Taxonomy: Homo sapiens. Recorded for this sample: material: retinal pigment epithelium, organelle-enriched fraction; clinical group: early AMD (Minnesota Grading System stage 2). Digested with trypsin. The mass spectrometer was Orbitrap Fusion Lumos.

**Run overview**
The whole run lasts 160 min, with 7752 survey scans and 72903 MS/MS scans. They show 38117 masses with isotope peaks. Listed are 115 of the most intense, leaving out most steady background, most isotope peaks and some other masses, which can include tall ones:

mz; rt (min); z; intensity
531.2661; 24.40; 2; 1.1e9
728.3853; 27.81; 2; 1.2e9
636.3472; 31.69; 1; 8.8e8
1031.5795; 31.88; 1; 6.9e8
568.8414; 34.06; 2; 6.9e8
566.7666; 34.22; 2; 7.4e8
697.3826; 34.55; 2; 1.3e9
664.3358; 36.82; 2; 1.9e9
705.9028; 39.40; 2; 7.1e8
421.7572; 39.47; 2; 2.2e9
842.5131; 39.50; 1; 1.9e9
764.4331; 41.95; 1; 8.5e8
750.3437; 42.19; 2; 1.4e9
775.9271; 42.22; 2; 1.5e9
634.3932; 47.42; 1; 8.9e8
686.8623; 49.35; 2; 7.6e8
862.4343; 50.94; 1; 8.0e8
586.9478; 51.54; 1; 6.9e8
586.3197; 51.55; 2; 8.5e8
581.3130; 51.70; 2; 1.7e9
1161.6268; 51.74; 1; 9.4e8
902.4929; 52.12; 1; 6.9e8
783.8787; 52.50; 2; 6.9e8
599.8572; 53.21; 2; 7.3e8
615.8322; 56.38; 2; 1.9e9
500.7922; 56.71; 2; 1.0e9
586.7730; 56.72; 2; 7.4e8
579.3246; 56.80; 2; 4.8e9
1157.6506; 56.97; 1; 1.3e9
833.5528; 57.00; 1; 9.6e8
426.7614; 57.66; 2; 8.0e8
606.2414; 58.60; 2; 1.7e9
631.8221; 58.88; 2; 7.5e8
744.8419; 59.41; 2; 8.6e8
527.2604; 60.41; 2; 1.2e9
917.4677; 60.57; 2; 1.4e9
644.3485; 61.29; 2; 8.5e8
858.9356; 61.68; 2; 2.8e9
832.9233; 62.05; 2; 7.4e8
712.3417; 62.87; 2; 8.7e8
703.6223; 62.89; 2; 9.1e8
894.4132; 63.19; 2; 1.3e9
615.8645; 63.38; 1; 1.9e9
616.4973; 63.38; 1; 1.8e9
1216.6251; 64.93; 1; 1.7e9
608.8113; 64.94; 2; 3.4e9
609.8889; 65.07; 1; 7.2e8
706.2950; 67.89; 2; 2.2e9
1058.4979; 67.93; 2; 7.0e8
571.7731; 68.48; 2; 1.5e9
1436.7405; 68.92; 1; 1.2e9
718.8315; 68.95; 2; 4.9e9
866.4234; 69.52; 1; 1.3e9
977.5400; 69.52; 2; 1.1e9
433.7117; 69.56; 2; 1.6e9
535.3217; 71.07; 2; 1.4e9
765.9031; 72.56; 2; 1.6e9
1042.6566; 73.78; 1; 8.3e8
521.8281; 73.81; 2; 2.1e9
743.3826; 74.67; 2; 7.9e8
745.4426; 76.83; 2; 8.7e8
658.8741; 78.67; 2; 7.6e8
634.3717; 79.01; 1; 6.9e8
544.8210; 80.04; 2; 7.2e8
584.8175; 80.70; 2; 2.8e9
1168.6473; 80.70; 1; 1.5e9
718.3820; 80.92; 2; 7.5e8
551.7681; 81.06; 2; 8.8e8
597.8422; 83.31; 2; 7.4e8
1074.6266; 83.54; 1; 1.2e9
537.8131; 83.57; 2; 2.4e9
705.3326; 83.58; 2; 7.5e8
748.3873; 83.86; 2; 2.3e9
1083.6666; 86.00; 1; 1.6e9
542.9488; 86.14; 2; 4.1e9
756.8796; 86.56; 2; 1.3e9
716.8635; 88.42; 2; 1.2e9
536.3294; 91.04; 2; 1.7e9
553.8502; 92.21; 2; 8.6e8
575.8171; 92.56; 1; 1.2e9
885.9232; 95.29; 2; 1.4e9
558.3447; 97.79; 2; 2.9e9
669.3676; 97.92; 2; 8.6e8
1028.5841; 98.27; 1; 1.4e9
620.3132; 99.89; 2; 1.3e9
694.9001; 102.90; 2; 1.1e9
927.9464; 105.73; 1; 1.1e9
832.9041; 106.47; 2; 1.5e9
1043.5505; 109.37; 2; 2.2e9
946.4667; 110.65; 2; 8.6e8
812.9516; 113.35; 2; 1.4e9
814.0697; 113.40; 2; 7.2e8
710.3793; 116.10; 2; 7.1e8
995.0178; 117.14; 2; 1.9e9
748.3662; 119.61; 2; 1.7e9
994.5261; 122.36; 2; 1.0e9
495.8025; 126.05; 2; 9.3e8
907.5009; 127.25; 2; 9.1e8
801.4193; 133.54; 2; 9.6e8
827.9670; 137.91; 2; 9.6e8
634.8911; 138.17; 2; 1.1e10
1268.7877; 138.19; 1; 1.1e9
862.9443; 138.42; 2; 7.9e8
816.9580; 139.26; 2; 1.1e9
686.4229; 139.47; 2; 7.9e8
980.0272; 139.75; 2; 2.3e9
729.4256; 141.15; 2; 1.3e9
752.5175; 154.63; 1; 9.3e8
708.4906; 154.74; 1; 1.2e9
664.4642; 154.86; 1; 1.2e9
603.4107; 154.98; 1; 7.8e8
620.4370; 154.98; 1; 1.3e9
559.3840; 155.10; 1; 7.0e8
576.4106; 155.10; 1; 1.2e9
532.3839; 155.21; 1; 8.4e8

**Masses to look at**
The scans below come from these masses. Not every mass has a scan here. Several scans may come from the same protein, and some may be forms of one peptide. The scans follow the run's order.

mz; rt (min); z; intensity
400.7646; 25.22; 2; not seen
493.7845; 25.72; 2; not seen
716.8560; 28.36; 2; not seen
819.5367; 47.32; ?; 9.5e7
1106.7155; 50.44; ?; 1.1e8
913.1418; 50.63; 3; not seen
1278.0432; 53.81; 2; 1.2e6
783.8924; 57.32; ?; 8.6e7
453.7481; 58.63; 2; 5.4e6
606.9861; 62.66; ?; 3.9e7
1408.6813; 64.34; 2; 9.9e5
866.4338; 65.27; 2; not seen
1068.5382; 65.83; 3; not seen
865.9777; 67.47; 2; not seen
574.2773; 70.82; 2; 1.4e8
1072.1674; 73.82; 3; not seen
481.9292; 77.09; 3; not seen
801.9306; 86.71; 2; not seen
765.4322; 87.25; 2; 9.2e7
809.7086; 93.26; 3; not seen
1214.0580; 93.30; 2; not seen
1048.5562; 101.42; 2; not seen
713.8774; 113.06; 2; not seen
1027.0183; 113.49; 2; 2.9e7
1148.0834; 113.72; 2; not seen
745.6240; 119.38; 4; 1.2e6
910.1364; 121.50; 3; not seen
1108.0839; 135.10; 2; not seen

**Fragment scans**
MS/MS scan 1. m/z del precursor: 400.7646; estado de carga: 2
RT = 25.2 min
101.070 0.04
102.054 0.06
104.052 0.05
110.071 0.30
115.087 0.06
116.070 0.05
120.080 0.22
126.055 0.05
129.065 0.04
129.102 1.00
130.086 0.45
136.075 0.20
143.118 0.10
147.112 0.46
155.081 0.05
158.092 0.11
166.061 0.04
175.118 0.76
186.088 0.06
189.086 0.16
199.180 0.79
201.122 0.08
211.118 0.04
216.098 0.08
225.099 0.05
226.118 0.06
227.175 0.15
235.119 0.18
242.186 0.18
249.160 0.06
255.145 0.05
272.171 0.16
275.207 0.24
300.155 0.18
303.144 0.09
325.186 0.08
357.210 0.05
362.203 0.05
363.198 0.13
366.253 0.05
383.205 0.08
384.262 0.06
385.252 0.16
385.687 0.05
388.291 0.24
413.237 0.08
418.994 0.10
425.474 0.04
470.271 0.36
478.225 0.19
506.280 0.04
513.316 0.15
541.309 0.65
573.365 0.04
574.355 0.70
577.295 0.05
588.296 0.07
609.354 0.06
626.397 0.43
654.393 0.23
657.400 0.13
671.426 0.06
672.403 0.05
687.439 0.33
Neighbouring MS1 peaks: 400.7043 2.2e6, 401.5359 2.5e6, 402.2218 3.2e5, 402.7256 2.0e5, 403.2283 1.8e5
Ranked matches: {"LLADLKK": "65%", "IIADIKK": "30%"}
Protein: Melanoma inhibitory activity protein 2 (MIA2, Q96PC5) (or a close relative)
Peak labels (top candidate):
y1-H2O 129.102
a2 199.180
y5 574.355
y1 147.112
y1-NH3 130.086
y6 687.439
y3 388.291
y2 275.207
internal-LAD 300.155
b2 227.175
b4 413.237
internal-DLK 357.210

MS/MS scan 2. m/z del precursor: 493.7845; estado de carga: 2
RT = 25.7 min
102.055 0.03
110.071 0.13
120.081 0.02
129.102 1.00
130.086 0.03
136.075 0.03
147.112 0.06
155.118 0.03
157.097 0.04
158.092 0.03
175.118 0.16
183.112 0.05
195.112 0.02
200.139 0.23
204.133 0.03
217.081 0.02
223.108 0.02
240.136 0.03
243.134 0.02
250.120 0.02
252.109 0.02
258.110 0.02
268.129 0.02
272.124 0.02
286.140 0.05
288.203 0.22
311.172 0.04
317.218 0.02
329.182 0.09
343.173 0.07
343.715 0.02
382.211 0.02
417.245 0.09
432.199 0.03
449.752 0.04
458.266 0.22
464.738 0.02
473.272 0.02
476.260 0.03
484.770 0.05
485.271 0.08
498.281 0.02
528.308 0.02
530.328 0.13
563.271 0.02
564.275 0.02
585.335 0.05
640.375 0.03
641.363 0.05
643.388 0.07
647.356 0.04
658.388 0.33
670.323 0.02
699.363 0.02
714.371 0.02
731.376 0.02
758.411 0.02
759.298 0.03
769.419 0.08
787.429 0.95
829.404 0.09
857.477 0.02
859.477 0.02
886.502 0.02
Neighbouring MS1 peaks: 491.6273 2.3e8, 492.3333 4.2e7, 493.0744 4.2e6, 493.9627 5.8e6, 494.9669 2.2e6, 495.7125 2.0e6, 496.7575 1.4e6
Ranked matches: {"AKEQLEIR": "99%"}
Protein: Amyloid beta precursor like protein 2 (APLP2, Q06481)
Peak labels:
y6 787.429
y5 658.388
b2 200.139
y7^2+ 458.266
y2 288.203
y1 175.118
y4 530.328
b3 329.182
y3 417.245
p-NH3^2+ 485.271
y6-H2O 769.419
b2-NH3 183.112
y5-NH3 641.363
y7-NH3^2+ 449.752
b3-H2O 311.172
Imm-E 102.055
y1-NH3 158.092
y5-H2O 640.375
internal-LE 243.134
b6 699.363
internal-EQ 258.110

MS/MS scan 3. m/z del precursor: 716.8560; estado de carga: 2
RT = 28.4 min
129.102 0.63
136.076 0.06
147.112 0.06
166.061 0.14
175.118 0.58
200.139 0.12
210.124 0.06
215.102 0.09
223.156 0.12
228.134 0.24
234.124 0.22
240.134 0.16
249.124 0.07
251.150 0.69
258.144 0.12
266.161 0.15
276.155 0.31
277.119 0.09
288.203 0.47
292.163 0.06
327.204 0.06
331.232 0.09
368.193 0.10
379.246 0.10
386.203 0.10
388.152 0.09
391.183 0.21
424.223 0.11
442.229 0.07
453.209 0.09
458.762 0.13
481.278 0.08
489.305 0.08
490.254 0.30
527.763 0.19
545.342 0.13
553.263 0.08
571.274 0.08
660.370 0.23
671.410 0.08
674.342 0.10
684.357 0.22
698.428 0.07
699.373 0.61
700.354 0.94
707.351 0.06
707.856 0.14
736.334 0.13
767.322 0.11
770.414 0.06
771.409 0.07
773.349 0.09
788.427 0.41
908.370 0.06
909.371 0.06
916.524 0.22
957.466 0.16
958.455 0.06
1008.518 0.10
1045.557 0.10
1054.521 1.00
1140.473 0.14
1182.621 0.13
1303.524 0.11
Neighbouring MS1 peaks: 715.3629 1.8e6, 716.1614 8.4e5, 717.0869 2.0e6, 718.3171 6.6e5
Ranked matches: {"(pyro)-QEFEKQDELKR": "99%"}
Protein: Cullin-associated NEDD8-dissociated protein 1 (CAND1, Q86VP6) (or a close relative)
Peak labels:
y1 175.118
y6 788.427
y5 660.370
y7 916.524
p-H2O^2+ 707.856
y4 545.342
y7^2+ 458.762
y6-NH3^2+ 386.203
y8 1045.557
b3 388.152
b6 773.349
y6-H2O 770.414

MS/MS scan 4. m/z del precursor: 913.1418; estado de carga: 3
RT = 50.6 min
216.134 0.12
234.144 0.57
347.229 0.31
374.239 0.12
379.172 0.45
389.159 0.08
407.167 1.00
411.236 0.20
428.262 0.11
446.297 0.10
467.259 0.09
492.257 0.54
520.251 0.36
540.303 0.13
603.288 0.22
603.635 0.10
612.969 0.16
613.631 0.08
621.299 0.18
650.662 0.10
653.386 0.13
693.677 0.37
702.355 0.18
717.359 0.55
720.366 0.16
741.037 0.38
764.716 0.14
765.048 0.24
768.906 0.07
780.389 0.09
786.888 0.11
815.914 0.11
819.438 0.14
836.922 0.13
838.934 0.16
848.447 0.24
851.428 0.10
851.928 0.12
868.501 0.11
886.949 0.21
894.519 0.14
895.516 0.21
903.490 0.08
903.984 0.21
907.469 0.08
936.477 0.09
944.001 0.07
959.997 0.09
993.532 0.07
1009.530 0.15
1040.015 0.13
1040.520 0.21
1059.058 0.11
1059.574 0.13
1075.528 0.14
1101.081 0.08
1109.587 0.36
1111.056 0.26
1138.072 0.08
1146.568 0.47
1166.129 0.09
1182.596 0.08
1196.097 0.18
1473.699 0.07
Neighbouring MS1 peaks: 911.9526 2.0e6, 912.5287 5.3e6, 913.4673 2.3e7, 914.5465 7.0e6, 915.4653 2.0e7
Ranked matches: {"(pyro)-QGTHITVVSHSRPVGHC(cam)LEAAAVLSK": "90%"}
Protein: Pyruvate dehydrogenase E1 component subunit beta, mitochondrial (PDHB, P11177)
Peak labels:
b4 407.167
y2 234.144
a5 492.257
b22^2+ 1146.568
a4 379.172
b5 520.251
y21^2+ 1109.587
y3 347.229
b21^2+ 1111.056
b6-H2O 603.288
b19^2+ M+1 1040.520
b6 621.299
b7-H2O 702.355
b23^2+ 1196.097
b7 720.366
b16^2+ 838.934
y19^2+ 1009.530
b20^2+ 1075.528
b8 819.438
b19^2+ 1040.015
y2-H2O 216.134
y20^2+ 1059.058
y4 446.297
y18^2+ 959.997
y22^2+ 1166.129
y21-NH3^2+ 1101.081
p-NH3^3+ 907.469
b4-H2O 389.159

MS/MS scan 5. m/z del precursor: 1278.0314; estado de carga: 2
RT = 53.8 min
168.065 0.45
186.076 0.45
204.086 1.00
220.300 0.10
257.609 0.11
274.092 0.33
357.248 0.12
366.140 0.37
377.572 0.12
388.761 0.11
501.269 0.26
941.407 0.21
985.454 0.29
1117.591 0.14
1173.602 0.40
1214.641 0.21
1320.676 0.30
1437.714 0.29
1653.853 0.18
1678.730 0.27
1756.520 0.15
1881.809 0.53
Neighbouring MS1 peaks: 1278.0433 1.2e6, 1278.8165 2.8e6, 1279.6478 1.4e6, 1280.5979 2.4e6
Ranked matches: {"EEDATAGQSSPMPQMGSERMEMR": "55%"}
Protein: Regulator of G-protein signaling 20 (RGS20, O76081), if the peptide is right
Peak labels:
y16 1881.809
y16^2+ 941.407

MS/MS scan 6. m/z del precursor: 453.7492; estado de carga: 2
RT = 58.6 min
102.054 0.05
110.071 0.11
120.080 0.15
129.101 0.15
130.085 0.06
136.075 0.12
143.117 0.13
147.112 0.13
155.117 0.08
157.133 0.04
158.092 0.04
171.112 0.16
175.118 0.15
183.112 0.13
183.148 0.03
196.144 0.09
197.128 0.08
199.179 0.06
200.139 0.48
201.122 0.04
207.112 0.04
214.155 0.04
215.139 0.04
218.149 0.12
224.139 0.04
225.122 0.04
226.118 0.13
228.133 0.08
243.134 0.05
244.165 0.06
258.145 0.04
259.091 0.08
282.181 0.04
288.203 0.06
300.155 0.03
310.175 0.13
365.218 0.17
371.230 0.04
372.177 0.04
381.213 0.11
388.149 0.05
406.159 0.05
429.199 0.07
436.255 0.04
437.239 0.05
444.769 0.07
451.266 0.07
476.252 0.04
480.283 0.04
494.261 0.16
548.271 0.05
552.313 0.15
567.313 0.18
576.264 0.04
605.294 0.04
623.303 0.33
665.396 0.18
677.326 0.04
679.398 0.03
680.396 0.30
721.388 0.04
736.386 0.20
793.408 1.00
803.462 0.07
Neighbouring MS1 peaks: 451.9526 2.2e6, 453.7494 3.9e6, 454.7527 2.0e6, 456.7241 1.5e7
Ranked matches: {"IGIEEFAK": "99%"}
Protein: Lysophosphatidylcholine acyltransferase 2 (LPCAT2, Q7L5N7)
Peak labels:
y7 793.408
y2-H2O 200.139
y5 623.303
y6 736.386
y3 365.218
b2 171.112
y4 494.261
y1-H2O 129.101
Imm-F 120.080
y1 147.112
a2 143.117
y2 218.149
internal-GIEE 429.199
y1-NH3 130.085
Imm-E 102.054
internal-EEF 406.159
internal-EEF-H2O 388.149
y4-H2O 476.252
y2-NH3 201.122
y5-H2O 605.294
internal-IEE 372.177
internal-GIE 300.155

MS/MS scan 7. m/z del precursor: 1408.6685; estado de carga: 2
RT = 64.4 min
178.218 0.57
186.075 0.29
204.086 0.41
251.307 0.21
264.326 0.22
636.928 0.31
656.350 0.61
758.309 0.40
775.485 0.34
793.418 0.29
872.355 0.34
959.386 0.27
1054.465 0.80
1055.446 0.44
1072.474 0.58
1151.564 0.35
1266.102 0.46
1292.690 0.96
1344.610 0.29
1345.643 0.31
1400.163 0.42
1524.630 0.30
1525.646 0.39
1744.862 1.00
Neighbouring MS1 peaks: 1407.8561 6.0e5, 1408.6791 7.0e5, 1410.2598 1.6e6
Ranked matches: {"LGDHGYDNSLPSMHPFLAAHGPAFHK": "90%"}
Protein: Bis(5'-adenosyl)-triphosphatase ENPP4 (ENPP4, Q9Y6X5)
Peak labels:
y16 1744.862
y12 1292.690
b10-H2O 1054.465
y6 656.350
b10 1072.474
y23^2+ 1266.102
b10-NH3 1055.446
p-NH3^2+ 1400.163
b7 758.309
b8 872.355
y7 793.418
b9 959.386

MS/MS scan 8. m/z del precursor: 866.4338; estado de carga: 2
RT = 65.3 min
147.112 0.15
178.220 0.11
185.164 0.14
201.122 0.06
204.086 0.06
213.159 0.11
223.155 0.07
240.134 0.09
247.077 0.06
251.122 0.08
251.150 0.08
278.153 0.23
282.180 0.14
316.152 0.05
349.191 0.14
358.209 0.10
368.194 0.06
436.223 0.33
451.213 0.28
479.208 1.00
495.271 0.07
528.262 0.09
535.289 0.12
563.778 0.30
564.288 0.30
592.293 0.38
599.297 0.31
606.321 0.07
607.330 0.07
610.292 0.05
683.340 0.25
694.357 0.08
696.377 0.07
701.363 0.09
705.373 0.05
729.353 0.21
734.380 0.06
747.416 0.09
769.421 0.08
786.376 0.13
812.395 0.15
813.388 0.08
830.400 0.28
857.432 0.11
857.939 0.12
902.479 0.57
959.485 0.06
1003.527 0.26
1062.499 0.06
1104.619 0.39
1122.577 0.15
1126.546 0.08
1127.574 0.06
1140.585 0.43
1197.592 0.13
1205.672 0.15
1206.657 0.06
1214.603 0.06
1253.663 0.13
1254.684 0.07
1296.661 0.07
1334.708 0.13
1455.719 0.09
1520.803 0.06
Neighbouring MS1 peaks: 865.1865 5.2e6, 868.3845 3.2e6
Ranked matches: {"C(pyrocam)VVHIHTPAGAAVSAMK": "70%"}
Protein: Alpha-adducin (ADD1, P35611), if the peptide is right
Peak labels:
b4 479.208
y10 902.479
y12 1140.585
b5 592.293
y4 436.223
b12^2+ 599.297
b11^2+ 563.778
a4 451.213
b7 830.400
y11 1003.527
b14-H2O^2+ 683.340
y2 278.153
b6 729.353
y1 147.112
y12-H2O 1122.577
b7-H2O 812.395
y3 349.191
b12 1197.592
y13 1253.663
p-H2O^2+ M+1 857.939
y5 535.289
p-H2O^2+ 857.432
b10^2+ 528.262
b11 1126.546
internal-HI 251.150
b13 1296.661
internal-HI-CO 223.155
y6 606.321
internal-PAGAA 368.194
y8 734.380

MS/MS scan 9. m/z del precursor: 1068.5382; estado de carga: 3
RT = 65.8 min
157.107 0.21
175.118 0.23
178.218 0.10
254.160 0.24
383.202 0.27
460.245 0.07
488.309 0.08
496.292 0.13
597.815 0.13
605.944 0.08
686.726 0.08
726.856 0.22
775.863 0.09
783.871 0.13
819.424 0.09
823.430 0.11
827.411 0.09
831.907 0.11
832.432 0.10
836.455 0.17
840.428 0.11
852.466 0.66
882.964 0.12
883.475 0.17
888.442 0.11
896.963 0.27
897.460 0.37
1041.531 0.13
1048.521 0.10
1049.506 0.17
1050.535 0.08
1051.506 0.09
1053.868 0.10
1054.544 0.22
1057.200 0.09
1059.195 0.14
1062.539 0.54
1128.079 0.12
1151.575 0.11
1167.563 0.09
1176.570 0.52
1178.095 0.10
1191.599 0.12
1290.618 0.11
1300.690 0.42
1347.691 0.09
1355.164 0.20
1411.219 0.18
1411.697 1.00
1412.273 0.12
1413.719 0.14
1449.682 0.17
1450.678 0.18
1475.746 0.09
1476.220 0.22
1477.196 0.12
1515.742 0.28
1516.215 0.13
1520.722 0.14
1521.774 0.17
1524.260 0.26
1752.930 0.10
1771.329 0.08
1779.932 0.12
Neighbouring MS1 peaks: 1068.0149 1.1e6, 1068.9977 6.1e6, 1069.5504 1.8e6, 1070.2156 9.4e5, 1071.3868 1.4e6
Ranked matches: {"RPEIPTEQSREENLIPYSPDVQIHAER": "99%"}
Protein: ER membrane protein complex subunit 1 (EMC1, Q8N766)
Peak labels:
y12 1411.697
y7 852.466
p-H2O^3+ 1062.539
b20^2+ 1176.570
b15^2+ M+1 897.460
y26-NH3^2+ 1515.742
b15^2+ 896.963
b3 383.202
y26^2+ 1524.260
b2 254.160
y1 175.118
b12^2+ 726.856
y1-H2O 157.107
y24^2+ 1411.219
b4 496.292
b13^2+ 783.871
b10^2+ 597.815
b14^2+ 840.428
b15-NH3^2+ 888.442
y10 1151.575
b14-NH3^2+ 831.907
b7 823.430
b20-H2O^2+ 1167.563
y14^2+ 819.424
y25^2+ 1475.746

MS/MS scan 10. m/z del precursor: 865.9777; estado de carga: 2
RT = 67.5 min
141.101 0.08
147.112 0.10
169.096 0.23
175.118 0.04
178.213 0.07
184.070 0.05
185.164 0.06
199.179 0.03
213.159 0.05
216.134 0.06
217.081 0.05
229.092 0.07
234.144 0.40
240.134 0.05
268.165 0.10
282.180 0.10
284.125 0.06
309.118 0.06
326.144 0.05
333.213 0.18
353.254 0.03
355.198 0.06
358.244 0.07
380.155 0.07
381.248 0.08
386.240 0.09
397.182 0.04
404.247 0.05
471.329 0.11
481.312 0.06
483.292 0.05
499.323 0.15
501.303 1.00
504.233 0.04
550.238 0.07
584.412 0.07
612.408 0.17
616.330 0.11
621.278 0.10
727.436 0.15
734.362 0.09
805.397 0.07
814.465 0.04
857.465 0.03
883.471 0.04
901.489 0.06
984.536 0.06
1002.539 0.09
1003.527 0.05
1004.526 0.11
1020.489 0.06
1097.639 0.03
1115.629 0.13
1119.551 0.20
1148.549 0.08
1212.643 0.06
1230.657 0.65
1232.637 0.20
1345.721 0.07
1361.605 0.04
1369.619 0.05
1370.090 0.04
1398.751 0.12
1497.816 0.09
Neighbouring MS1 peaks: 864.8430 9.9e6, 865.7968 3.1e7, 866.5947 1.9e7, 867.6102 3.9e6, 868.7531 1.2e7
Ranked matches: {"KGSLLIDSSTIDPAVSK": "99%"}
Protein: 3-hydroxyisobutyrate dehydrogenase, mitochondrial (HIBADH, P31937)
Peak labels:
y5 501.303
b12 1230.657
y2 234.144
b2-NH3 169.096
y11 1119.551
y12 1232.637
y3 333.213
b6 612.408
b5 499.323
b7 727.436
b11 1115.629
b14 1398.751
a5 471.329
y10 1004.526
y6 616.330
internal-PAV 268.165
y1 147.112
b15 1497.816
b4 386.240
b10 1002.539
y13 1345.721
a4 358.244
a6 584.412
b5-H2O 481.312
internal-DPA 284.125
b12-H2O 1212.643
internal-PAVS 355.198
y2-H2O 216.134
b10-H2O 984.536
y5-H2O 483.292
y4 404.247
b8 814.465
p-NH3^2+ 857.465

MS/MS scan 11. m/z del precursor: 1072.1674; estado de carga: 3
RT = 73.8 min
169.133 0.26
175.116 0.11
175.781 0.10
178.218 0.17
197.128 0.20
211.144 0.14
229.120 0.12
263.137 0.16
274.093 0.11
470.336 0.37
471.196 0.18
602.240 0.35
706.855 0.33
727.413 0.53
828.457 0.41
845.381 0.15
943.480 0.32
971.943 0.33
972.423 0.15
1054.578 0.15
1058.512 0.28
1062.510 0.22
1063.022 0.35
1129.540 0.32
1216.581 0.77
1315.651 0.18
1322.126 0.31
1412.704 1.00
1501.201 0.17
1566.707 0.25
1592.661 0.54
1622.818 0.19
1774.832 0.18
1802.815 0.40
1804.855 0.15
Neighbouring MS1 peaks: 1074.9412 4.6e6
Ranked matches: {"VDGETASDSESRAESAPLPVSADDTPEVLNR": "90%"}
Protein: Phosphatidate cytidylyltransferase 2 (CDS2, O95674)
Peak labels:
y13 1412.704
y11 1216.581
b16 1592.661
y6 727.413
y7 828.457
b18 1802.815
y13^2+ 706.855
y8 943.480
y10 1129.540
y9 1058.512
internal-PV-CO 169.133
internal-PV 197.128
y15 1622.818
y12 1315.651
internal-PL 211.144
internal-EV 229.120
y1 175.116

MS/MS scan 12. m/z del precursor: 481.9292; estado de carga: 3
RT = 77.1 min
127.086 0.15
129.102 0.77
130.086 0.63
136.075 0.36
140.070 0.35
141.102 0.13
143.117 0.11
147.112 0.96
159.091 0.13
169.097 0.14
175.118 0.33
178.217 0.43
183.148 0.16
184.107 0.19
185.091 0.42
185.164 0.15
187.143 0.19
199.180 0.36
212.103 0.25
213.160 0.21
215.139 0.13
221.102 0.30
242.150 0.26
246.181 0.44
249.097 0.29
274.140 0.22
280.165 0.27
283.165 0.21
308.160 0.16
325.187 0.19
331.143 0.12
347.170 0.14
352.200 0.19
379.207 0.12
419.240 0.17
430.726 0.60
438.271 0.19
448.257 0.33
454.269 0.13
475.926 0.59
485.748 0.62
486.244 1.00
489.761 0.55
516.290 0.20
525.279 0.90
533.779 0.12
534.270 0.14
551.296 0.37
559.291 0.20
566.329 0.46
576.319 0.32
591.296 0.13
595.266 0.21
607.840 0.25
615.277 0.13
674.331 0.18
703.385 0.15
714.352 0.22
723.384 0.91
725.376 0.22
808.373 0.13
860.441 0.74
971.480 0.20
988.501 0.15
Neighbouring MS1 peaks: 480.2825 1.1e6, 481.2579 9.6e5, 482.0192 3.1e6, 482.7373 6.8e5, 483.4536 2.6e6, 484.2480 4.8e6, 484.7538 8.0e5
Ranked matches: {"QTLIQHFQAMVK": "99%"}
Protein: Amyloid beta precursor like protein 2 (APLP2, Q06481)
Peak labels:
y8-NH3^2+ 486.244
y1 147.112
y6 723.384
b9-H2O^2+ 525.279
y1-H2O 129.102
y7 860.441
y1-NH3 130.086
y7^2+ 430.726
p-H2O^3+ 475.926
b8-H2O^2+ 489.761
b5-H2O 566.329
y2 246.181
y9^2+ 551.296
y4 448.257
y5 576.319
internal-IQ 242.150
b2-H2O 212.103
y10^2+ 607.840
y8-NH3 971.480
y5-NH3 559.291
b3-H2O 325.187
b6-H2O^2+ 352.200
internal-TL-CO 187.143
b4-H2O 438.271
y8 988.501
b6-H2O 703.385
internal-FQA 347.170
b10-NH3^2+ 591.296
internal-TL 215.139
internal-IQH 379.207
internal-QAM 331.143

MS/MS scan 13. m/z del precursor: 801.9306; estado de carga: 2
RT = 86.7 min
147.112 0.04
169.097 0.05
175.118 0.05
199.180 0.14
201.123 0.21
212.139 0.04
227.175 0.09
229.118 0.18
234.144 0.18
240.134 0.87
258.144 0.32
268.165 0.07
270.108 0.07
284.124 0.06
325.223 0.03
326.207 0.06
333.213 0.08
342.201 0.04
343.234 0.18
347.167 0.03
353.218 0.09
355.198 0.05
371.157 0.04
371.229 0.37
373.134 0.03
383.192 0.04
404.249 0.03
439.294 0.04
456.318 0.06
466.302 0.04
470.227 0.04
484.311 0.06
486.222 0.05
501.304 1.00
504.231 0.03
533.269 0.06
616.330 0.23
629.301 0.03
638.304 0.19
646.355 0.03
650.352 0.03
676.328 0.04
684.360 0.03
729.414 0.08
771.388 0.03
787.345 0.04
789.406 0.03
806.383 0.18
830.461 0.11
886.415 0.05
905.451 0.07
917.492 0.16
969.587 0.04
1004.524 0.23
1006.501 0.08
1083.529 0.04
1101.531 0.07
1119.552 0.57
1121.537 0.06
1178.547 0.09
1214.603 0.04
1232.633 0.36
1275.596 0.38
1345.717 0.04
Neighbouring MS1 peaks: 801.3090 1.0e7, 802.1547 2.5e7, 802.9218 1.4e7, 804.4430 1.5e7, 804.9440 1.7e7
Against scan 10, the neutral mass is about 128.09 Da lighter. The peaks in common include that scan's y3, y4, y5, y6, y10, y11, y12 and y13. Shifted by that mass: scan 10's b4 to 258.144 (b3 here), b5 to 371.229 (b4 here), b6 to 484.311 (b5 here).
Ranked matches: {"GSLLIDSSTIDPAVSK": "99%"}
Protein: 3-hydroxyisobutyrate dehydrogenase, mitochondrial (HIBADH, P31937)
Peak labels:
y5 501.304
b3-H2O 240.134
y11 1119.552
b4 371.229
y12 1232.633
b3 258.144
y6 616.330
y10 1004.524
internal-SL 201.123
y2 234.144
internal-ID 229.118
a4 343.234
y9 917.492
internal-LL-CO 199.180
y8 830.461
b4-H2O 353.218
internal-LL 227.175
y7 729.414
y3 333.213
y11-H2O 1101.531
internal-PAV 268.165
a5 456.318
b5 484.311
internal-DPA 284.124
internal-PA 169.097
internal-PAVS 355.198
y1 147.112
y13 1345.717
internal-DPAV 383.192
internal-LID 342.201
b5-H2O 466.302
y4 404.249

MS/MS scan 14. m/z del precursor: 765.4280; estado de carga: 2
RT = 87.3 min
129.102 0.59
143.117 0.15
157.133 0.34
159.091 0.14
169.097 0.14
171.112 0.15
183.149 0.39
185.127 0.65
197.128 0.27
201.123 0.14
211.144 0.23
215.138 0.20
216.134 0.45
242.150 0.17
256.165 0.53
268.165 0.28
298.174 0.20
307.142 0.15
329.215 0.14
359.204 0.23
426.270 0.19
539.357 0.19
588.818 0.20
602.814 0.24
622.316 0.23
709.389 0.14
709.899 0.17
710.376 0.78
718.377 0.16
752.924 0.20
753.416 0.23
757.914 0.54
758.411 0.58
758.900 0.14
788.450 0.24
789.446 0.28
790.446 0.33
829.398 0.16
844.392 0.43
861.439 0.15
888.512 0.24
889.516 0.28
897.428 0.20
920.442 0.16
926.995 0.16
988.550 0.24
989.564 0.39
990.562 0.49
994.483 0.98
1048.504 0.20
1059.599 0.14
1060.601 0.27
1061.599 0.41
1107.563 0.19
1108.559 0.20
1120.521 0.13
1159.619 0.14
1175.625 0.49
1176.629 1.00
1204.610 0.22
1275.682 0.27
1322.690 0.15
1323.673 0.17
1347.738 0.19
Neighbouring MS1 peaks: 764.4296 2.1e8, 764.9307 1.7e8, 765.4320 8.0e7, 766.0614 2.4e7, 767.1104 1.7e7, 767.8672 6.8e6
Ranked matches: no confident match

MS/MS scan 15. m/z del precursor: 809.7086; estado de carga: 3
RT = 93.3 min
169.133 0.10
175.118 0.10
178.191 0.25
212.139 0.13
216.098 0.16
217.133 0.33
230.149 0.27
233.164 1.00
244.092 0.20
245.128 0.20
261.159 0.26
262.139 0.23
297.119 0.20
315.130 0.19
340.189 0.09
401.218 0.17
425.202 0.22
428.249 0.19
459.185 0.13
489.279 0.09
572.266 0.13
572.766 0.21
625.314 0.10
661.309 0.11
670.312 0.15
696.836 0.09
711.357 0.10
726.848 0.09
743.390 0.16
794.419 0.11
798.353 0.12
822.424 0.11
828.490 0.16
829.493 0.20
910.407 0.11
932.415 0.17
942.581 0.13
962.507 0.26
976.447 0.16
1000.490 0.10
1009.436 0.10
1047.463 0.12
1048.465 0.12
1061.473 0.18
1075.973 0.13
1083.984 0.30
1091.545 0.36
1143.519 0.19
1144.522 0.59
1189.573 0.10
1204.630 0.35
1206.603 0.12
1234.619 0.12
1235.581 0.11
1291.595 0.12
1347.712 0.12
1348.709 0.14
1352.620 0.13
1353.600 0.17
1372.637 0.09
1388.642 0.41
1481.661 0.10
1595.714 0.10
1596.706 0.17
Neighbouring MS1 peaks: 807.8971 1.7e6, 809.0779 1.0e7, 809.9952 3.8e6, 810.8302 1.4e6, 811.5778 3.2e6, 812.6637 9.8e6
Ranked matches: {"FLSQDQINEYKEC(cam)FSLYDK": "99%"}
Protein: Calmodulin-like protein 4 (CALML4, Q96GE6)
Peak labels:
a2 233.164
y17^2+ 1083.984
b2 261.159
y2 262.139
y3 425.202
y8 1061.473
y7 932.415
y12 M+1 1596.706
y15^2+ 976.447
internal-SQDQ 459.185
y10 1352.620
y12^2+ 798.353
y14-NH3^2+ 910.407
y12 1595.714
y11 1481.661
y5 625.314

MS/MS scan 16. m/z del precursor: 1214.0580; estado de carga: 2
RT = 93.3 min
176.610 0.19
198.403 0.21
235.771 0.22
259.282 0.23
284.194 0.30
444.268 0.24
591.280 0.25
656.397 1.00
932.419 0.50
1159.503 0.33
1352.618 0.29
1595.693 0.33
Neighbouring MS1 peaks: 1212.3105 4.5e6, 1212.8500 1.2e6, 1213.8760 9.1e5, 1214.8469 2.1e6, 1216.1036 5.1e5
Same neutral mass as scan 15, in a different charge state and at about the same time. The peaks in common include scan 15's y7, y10 and y12.
Ranked matches: {"FLSQDQINEYKEC(cam)FSLYDK": "60%"}
Protein: Calmodulin-like protein 4 (CALML4, Q96GE6), if the peptide is right
Peak labels:
y7 932.419
y12 1595.693
y10 1352.618
b5 591.280

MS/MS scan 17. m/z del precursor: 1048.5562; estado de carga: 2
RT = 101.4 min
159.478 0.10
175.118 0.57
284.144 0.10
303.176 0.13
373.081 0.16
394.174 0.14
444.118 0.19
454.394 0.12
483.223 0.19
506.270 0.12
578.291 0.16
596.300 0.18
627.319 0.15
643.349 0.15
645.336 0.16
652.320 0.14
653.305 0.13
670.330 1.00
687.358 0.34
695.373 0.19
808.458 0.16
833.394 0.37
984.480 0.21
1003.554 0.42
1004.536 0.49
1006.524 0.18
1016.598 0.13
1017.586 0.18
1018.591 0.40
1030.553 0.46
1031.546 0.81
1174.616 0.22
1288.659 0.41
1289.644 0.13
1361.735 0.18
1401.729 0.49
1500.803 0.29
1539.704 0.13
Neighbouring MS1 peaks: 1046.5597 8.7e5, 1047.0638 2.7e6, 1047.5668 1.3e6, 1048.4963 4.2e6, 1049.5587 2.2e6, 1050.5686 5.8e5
Ranked matches: {"AEN(-nh3)GKLVINGNPITIFQER": "35%"}
Protein: Glyceraldehyde-3-phosphate dehydrogenase (GAPDH, P04406), if the peptide is right
Peak labels:
y1 175.118
y18-NH3^2+ 1004.536
y12 1401.729
y8 1003.554
y11 1288.659
y13 1500.803
y10 1174.616
b7 695.373
b5 483.223
b6 596.300
b6-H2O 578.291
b8 808.458
b13-H2O^2+ 643.349

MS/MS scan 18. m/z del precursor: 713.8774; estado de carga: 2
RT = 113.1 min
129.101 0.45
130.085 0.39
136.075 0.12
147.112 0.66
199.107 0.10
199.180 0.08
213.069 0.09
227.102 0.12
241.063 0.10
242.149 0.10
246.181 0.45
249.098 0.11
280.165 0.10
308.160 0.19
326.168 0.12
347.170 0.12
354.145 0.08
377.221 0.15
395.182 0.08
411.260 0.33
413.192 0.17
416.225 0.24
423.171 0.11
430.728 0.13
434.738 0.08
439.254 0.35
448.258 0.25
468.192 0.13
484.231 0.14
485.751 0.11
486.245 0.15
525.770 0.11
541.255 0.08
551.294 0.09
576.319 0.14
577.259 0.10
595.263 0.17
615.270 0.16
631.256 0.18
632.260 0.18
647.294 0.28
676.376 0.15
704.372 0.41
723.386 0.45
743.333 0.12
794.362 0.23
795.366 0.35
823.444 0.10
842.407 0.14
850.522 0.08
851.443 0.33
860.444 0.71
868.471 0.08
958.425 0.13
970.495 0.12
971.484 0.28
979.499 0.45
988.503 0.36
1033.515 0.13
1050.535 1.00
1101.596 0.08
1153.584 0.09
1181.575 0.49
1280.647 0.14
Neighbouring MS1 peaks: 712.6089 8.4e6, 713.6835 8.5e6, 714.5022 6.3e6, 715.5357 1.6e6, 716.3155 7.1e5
Compared with scan 12, this peptide measures about 17.03 Da lighter. Shared peaks include that scan's y2, y4, y5, y6, y7, y7^2+, y8 and y9^2+.
Ranked matches: {"(pyro)-QTLIQHFQAMVK": "99%"}
Protein: Amyloid beta precursor like protein 2 (APLP2, Q06481)
Peak labels:
b9 1050.535
y7 860.444
y1 147.112
b10 1181.575
y6 723.386
y2 246.181
b8 979.499
y1-H2O 129.101
b6 704.372
y1-NH3 130.085
y8 988.503
b4 439.254
a4 411.260
b7 851.443
y8-NH3 971.484
y4 448.258
b3-H2O 308.160
internal-QHF 413.192
y8-NH3^2+ 486.245
y3 377.221
a6 676.376
internal-HFQA 484.231
y5 576.319
b11 1280.647
y7^2+ 430.728
b9-NH3 1033.515
b3 326.168
internal-FQA 347.170
b9^2+ 525.770
a7 823.444
internal-IQ 242.149
a10 1153.584
y9^2+ 551.294
y9 1101.596
internal-QHFQ 541.255

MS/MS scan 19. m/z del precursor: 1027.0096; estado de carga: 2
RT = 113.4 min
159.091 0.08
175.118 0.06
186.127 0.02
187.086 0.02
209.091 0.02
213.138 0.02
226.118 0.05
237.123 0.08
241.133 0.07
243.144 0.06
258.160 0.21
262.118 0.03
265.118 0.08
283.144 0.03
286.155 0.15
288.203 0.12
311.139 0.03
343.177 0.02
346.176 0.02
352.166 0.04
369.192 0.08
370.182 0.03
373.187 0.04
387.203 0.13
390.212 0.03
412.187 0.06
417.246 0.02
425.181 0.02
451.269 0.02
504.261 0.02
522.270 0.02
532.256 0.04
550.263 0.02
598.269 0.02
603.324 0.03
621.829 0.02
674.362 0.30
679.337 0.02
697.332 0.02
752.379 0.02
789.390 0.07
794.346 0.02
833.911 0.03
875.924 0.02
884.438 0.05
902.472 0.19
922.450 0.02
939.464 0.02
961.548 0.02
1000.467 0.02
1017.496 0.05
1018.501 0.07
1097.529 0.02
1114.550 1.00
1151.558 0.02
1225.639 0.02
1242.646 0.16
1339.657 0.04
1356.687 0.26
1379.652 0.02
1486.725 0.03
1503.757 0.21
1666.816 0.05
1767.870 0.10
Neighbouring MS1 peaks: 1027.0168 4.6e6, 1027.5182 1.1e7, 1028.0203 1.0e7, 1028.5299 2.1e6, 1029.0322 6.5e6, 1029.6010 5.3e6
Ranked matches: {"WVTYFNKPDIDAWELR": "99%"}
Protein: Cytochrome c oxidase subunit 5A, mitochondrial (COX5A, P20674)
Peak labels:
y9 1114.550
y5 674.362
y11 1356.687
a2 258.160
y12 1503.757
y7 902.472
y10 1242.646
b2 286.155
b3 387.203
y2 288.203
y14 1767.870
internal-TY 265.118
internal-TY-CO 237.123
b3-H2O 369.192
Imm-W 159.091
p-NH3^2+ 1018.501
y6 789.390
internal-NK 243.144
y1 175.118
internal-TYF 412.187
y13 1666.816
y14^2+ 884.438
y8 1017.496
b4-H2O 532.256
y11-NH3 1339.657
y12-NH3 1486.725
internal-YF-CO 283.144
y4 603.324
internal-FN 262.118
internal-YF 311.139
internal-FNK 390.212
y13^2+ 833.911
y3 417.246
y9-NH3 1097.529
y12^2+ 752.379
b7 939.464
a4 522.270
internal-YFN 425.181
b4 550.263
y10^2+ 621.829
b11 1379.652
b5 697.332
b7-NH3 922.450
b9 1151.558
b6-NH3 794.346
y14-NH3^2+ 875.924
y8-NH3 1000.467

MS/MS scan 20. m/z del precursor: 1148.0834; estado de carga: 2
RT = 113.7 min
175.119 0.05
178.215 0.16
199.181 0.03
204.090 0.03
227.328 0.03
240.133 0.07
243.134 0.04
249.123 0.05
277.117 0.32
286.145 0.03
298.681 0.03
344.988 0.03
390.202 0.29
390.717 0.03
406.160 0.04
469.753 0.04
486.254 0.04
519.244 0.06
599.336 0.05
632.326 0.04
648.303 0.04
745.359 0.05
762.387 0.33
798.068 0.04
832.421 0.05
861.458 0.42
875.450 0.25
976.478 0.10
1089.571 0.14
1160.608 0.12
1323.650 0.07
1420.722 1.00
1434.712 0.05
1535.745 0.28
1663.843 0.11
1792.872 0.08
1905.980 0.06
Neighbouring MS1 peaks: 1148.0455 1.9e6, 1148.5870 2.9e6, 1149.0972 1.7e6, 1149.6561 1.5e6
Ranked matches: {"FELLEKDPYALDVPNTAFGR": "99%"}
Protein: Melanoma inhibitory activity protein 2 (MIA2, Q96PC5)
Peak labels:
y13 1420.722
y8 861.458
y7 762.387
b2 277.117
b3 390.202
y14 1535.745
b7 875.450
y10 1089.571
y11 1160.608
y15 1663.843
y9 976.478
y16 1792.872
y17 1905.980
b12 1434.712
y15^2+ 832.421
y7-NH3 745.359
y1 175.119
a2 249.123
b5 632.326
internal-LEKD 486.254
internal-EL 243.134
y6-NH3 648.303

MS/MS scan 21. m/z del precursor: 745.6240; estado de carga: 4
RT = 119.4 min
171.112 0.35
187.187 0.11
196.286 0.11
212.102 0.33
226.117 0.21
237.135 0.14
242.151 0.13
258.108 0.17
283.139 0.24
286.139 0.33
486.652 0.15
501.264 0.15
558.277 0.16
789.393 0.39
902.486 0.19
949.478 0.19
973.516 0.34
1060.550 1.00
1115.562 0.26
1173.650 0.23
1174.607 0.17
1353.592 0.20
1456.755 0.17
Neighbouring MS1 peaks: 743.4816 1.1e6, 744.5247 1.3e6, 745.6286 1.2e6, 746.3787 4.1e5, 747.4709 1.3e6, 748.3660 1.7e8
Ranked matches: no reliable match

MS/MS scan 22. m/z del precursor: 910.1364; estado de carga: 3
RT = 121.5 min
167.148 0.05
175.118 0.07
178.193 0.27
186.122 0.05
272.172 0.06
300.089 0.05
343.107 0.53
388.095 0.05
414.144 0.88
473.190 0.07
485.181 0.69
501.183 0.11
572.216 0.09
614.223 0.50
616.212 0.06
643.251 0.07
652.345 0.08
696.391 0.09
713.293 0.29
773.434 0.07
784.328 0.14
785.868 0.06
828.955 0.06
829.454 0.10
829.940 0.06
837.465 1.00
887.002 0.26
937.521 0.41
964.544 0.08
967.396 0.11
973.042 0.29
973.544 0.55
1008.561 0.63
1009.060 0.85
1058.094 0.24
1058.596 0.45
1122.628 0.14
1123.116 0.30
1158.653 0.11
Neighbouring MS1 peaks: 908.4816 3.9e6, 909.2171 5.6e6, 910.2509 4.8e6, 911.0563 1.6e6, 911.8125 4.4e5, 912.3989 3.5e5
Ranked matches: {"C(cam)AQ(-nh3)AAEVAATVPGAGVGNVGLRPPMVPR": "40%"}
Protein: Lysophosphatidylcholine acyltransferase 2 (LPCAT2, Q7L5N7), if the peptide is right
Peak labels:
y17^2+ 837.465
b4 414.144
y21^2+ M+1 1009.060
b5 485.181
y21^2+ 1008.561
y20^2+ M+1 973.544
b3 343.107
b6 614.223
y22^2+ M+1 1058.596
y19^2+ 937.521
b7 713.293
y20^2+ 973.042
y18^2+ 887.002
y22^2+ 1058.094
b8 784.328
y17-NH3^2+ M+1 829.454
y6 696.391
y1 175.118
y17-NH3^2+ 828.955
y2 272.172
y3^2+ 186.122

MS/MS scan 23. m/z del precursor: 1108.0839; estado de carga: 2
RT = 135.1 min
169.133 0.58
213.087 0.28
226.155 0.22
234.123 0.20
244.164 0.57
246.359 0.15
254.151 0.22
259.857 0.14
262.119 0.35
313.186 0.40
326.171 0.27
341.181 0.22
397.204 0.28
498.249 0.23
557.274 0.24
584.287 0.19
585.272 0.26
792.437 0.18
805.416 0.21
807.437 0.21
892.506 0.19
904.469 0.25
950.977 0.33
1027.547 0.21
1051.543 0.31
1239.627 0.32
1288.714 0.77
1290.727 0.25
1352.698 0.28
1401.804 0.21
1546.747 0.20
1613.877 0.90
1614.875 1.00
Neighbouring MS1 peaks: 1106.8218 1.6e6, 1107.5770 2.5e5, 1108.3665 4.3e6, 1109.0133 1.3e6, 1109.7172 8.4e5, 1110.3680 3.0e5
Ranked matches: {"NFSGPVPDLPEGITVAYTIPK": "90%"}
Protein: Ubiquitin-like modifier-activating enzyme 5 (UBA5, Q9GZZ9)
Peak labels:
y15 M+1 1614.875
y15 1613.877
y12 1288.714
y2 244.164
b2 262.119
internal-LPEG 397.204
internal-PDL 326.171
b6-NH3 585.272
y2-H2O 226.155
internal-GPV 254.151
internal-SGPV 341.181
y13 1401.804
y15^2+ 807.437
a2 234.123
y8 892.506
b6-H2O 584.287

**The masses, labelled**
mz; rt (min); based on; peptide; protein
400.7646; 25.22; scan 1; LLADLKK (I or L uncertain); MIA2 (or a close relative)
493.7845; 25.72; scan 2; AKEQLEIR; APLP2
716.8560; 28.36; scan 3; (pyro)-QEFEKQDELKR; CAND1 (or a close relative)
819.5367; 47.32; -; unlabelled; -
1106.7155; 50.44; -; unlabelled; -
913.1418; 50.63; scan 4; (pyro)-QGTHITVVSHSRPVGHC(cam)LEAAAVLSK; PDHB
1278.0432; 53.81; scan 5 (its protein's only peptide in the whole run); EEDATAGQSSPMPQMGSERMEMR (uncertain); RGS20, if the peptide is right (rests on one peptide)
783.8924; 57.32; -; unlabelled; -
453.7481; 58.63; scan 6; IGIEEFAK; LPCAT2
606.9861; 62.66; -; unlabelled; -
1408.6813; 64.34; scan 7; LGDHGYDNSLPSMHPFLAAHGPAFHK; ENPP4
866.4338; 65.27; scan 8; C(pyrocam)VVHIHTPAGAAVSAMK (uncertain); ADD1, if the peptide is right
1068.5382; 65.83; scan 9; RPEIPTEQSREENLIPYSPDVQIHAER; EMC1
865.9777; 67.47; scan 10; KGSLLIDSSTIDPAVSK; HIBADH
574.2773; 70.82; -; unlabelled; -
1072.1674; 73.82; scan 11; VDGETASDSESRAESAPLPVSADDTPEVLNR; CDS2
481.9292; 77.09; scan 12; QTLIQHFQAMVK; APLP2
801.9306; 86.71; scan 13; GSLLIDSSTIDPAVSK; HIBADH
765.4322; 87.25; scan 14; unlabelled; -
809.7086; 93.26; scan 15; FLSQDQINEYKEC(cam)FSLYDK; CALML4
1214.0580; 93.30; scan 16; FLSQDQINEYKEC(cam)FSLYDK (uncertain); CALML4, if the peptide is right
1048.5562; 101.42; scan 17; AEN(-nh3)GKLVINGNPITIFQER (only a guess); GAPDH, if the peptide is right
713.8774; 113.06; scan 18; (pyro)-QTLIQHFQAMVK; APLP2
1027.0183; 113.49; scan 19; WVTYFNKPDIDAWELR; COX5A
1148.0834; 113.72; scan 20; FELLEKDPYALDVPNTAFGR; MIA2
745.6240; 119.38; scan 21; unlabelled; -
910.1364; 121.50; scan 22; C(cam)AQ(-nh3)AAEVAATVPGAGVGNVGLRPPMVPR (only a guess); LPCAT2, if the peptide is right
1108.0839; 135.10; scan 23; NFSGPVPDLPEGITVAYTIPK; UBA5

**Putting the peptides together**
- Scans 1 and 20: 2 peptides of Melanoma inhibitory activity protein 2 (MIA2, Q96PC5). These scans cover residues 25-31 and 1103-1122 of its 1412 residues. 1 of the peptides could also come from a close relative.
- Scans 2, 12 and 18: 2 peptides of Amyloid beta precursor like protein 2 (APLP2, Q06481). These scans cover residues 393-400 and 428-439 of its 763 residues.
- Scans 10 and 13: 2 peptides of 3-hydroxyisobutyrate dehydrogenase, mitochondrial (HIBADH, P31937). These scans cover residues 125-141 of its 336 residues.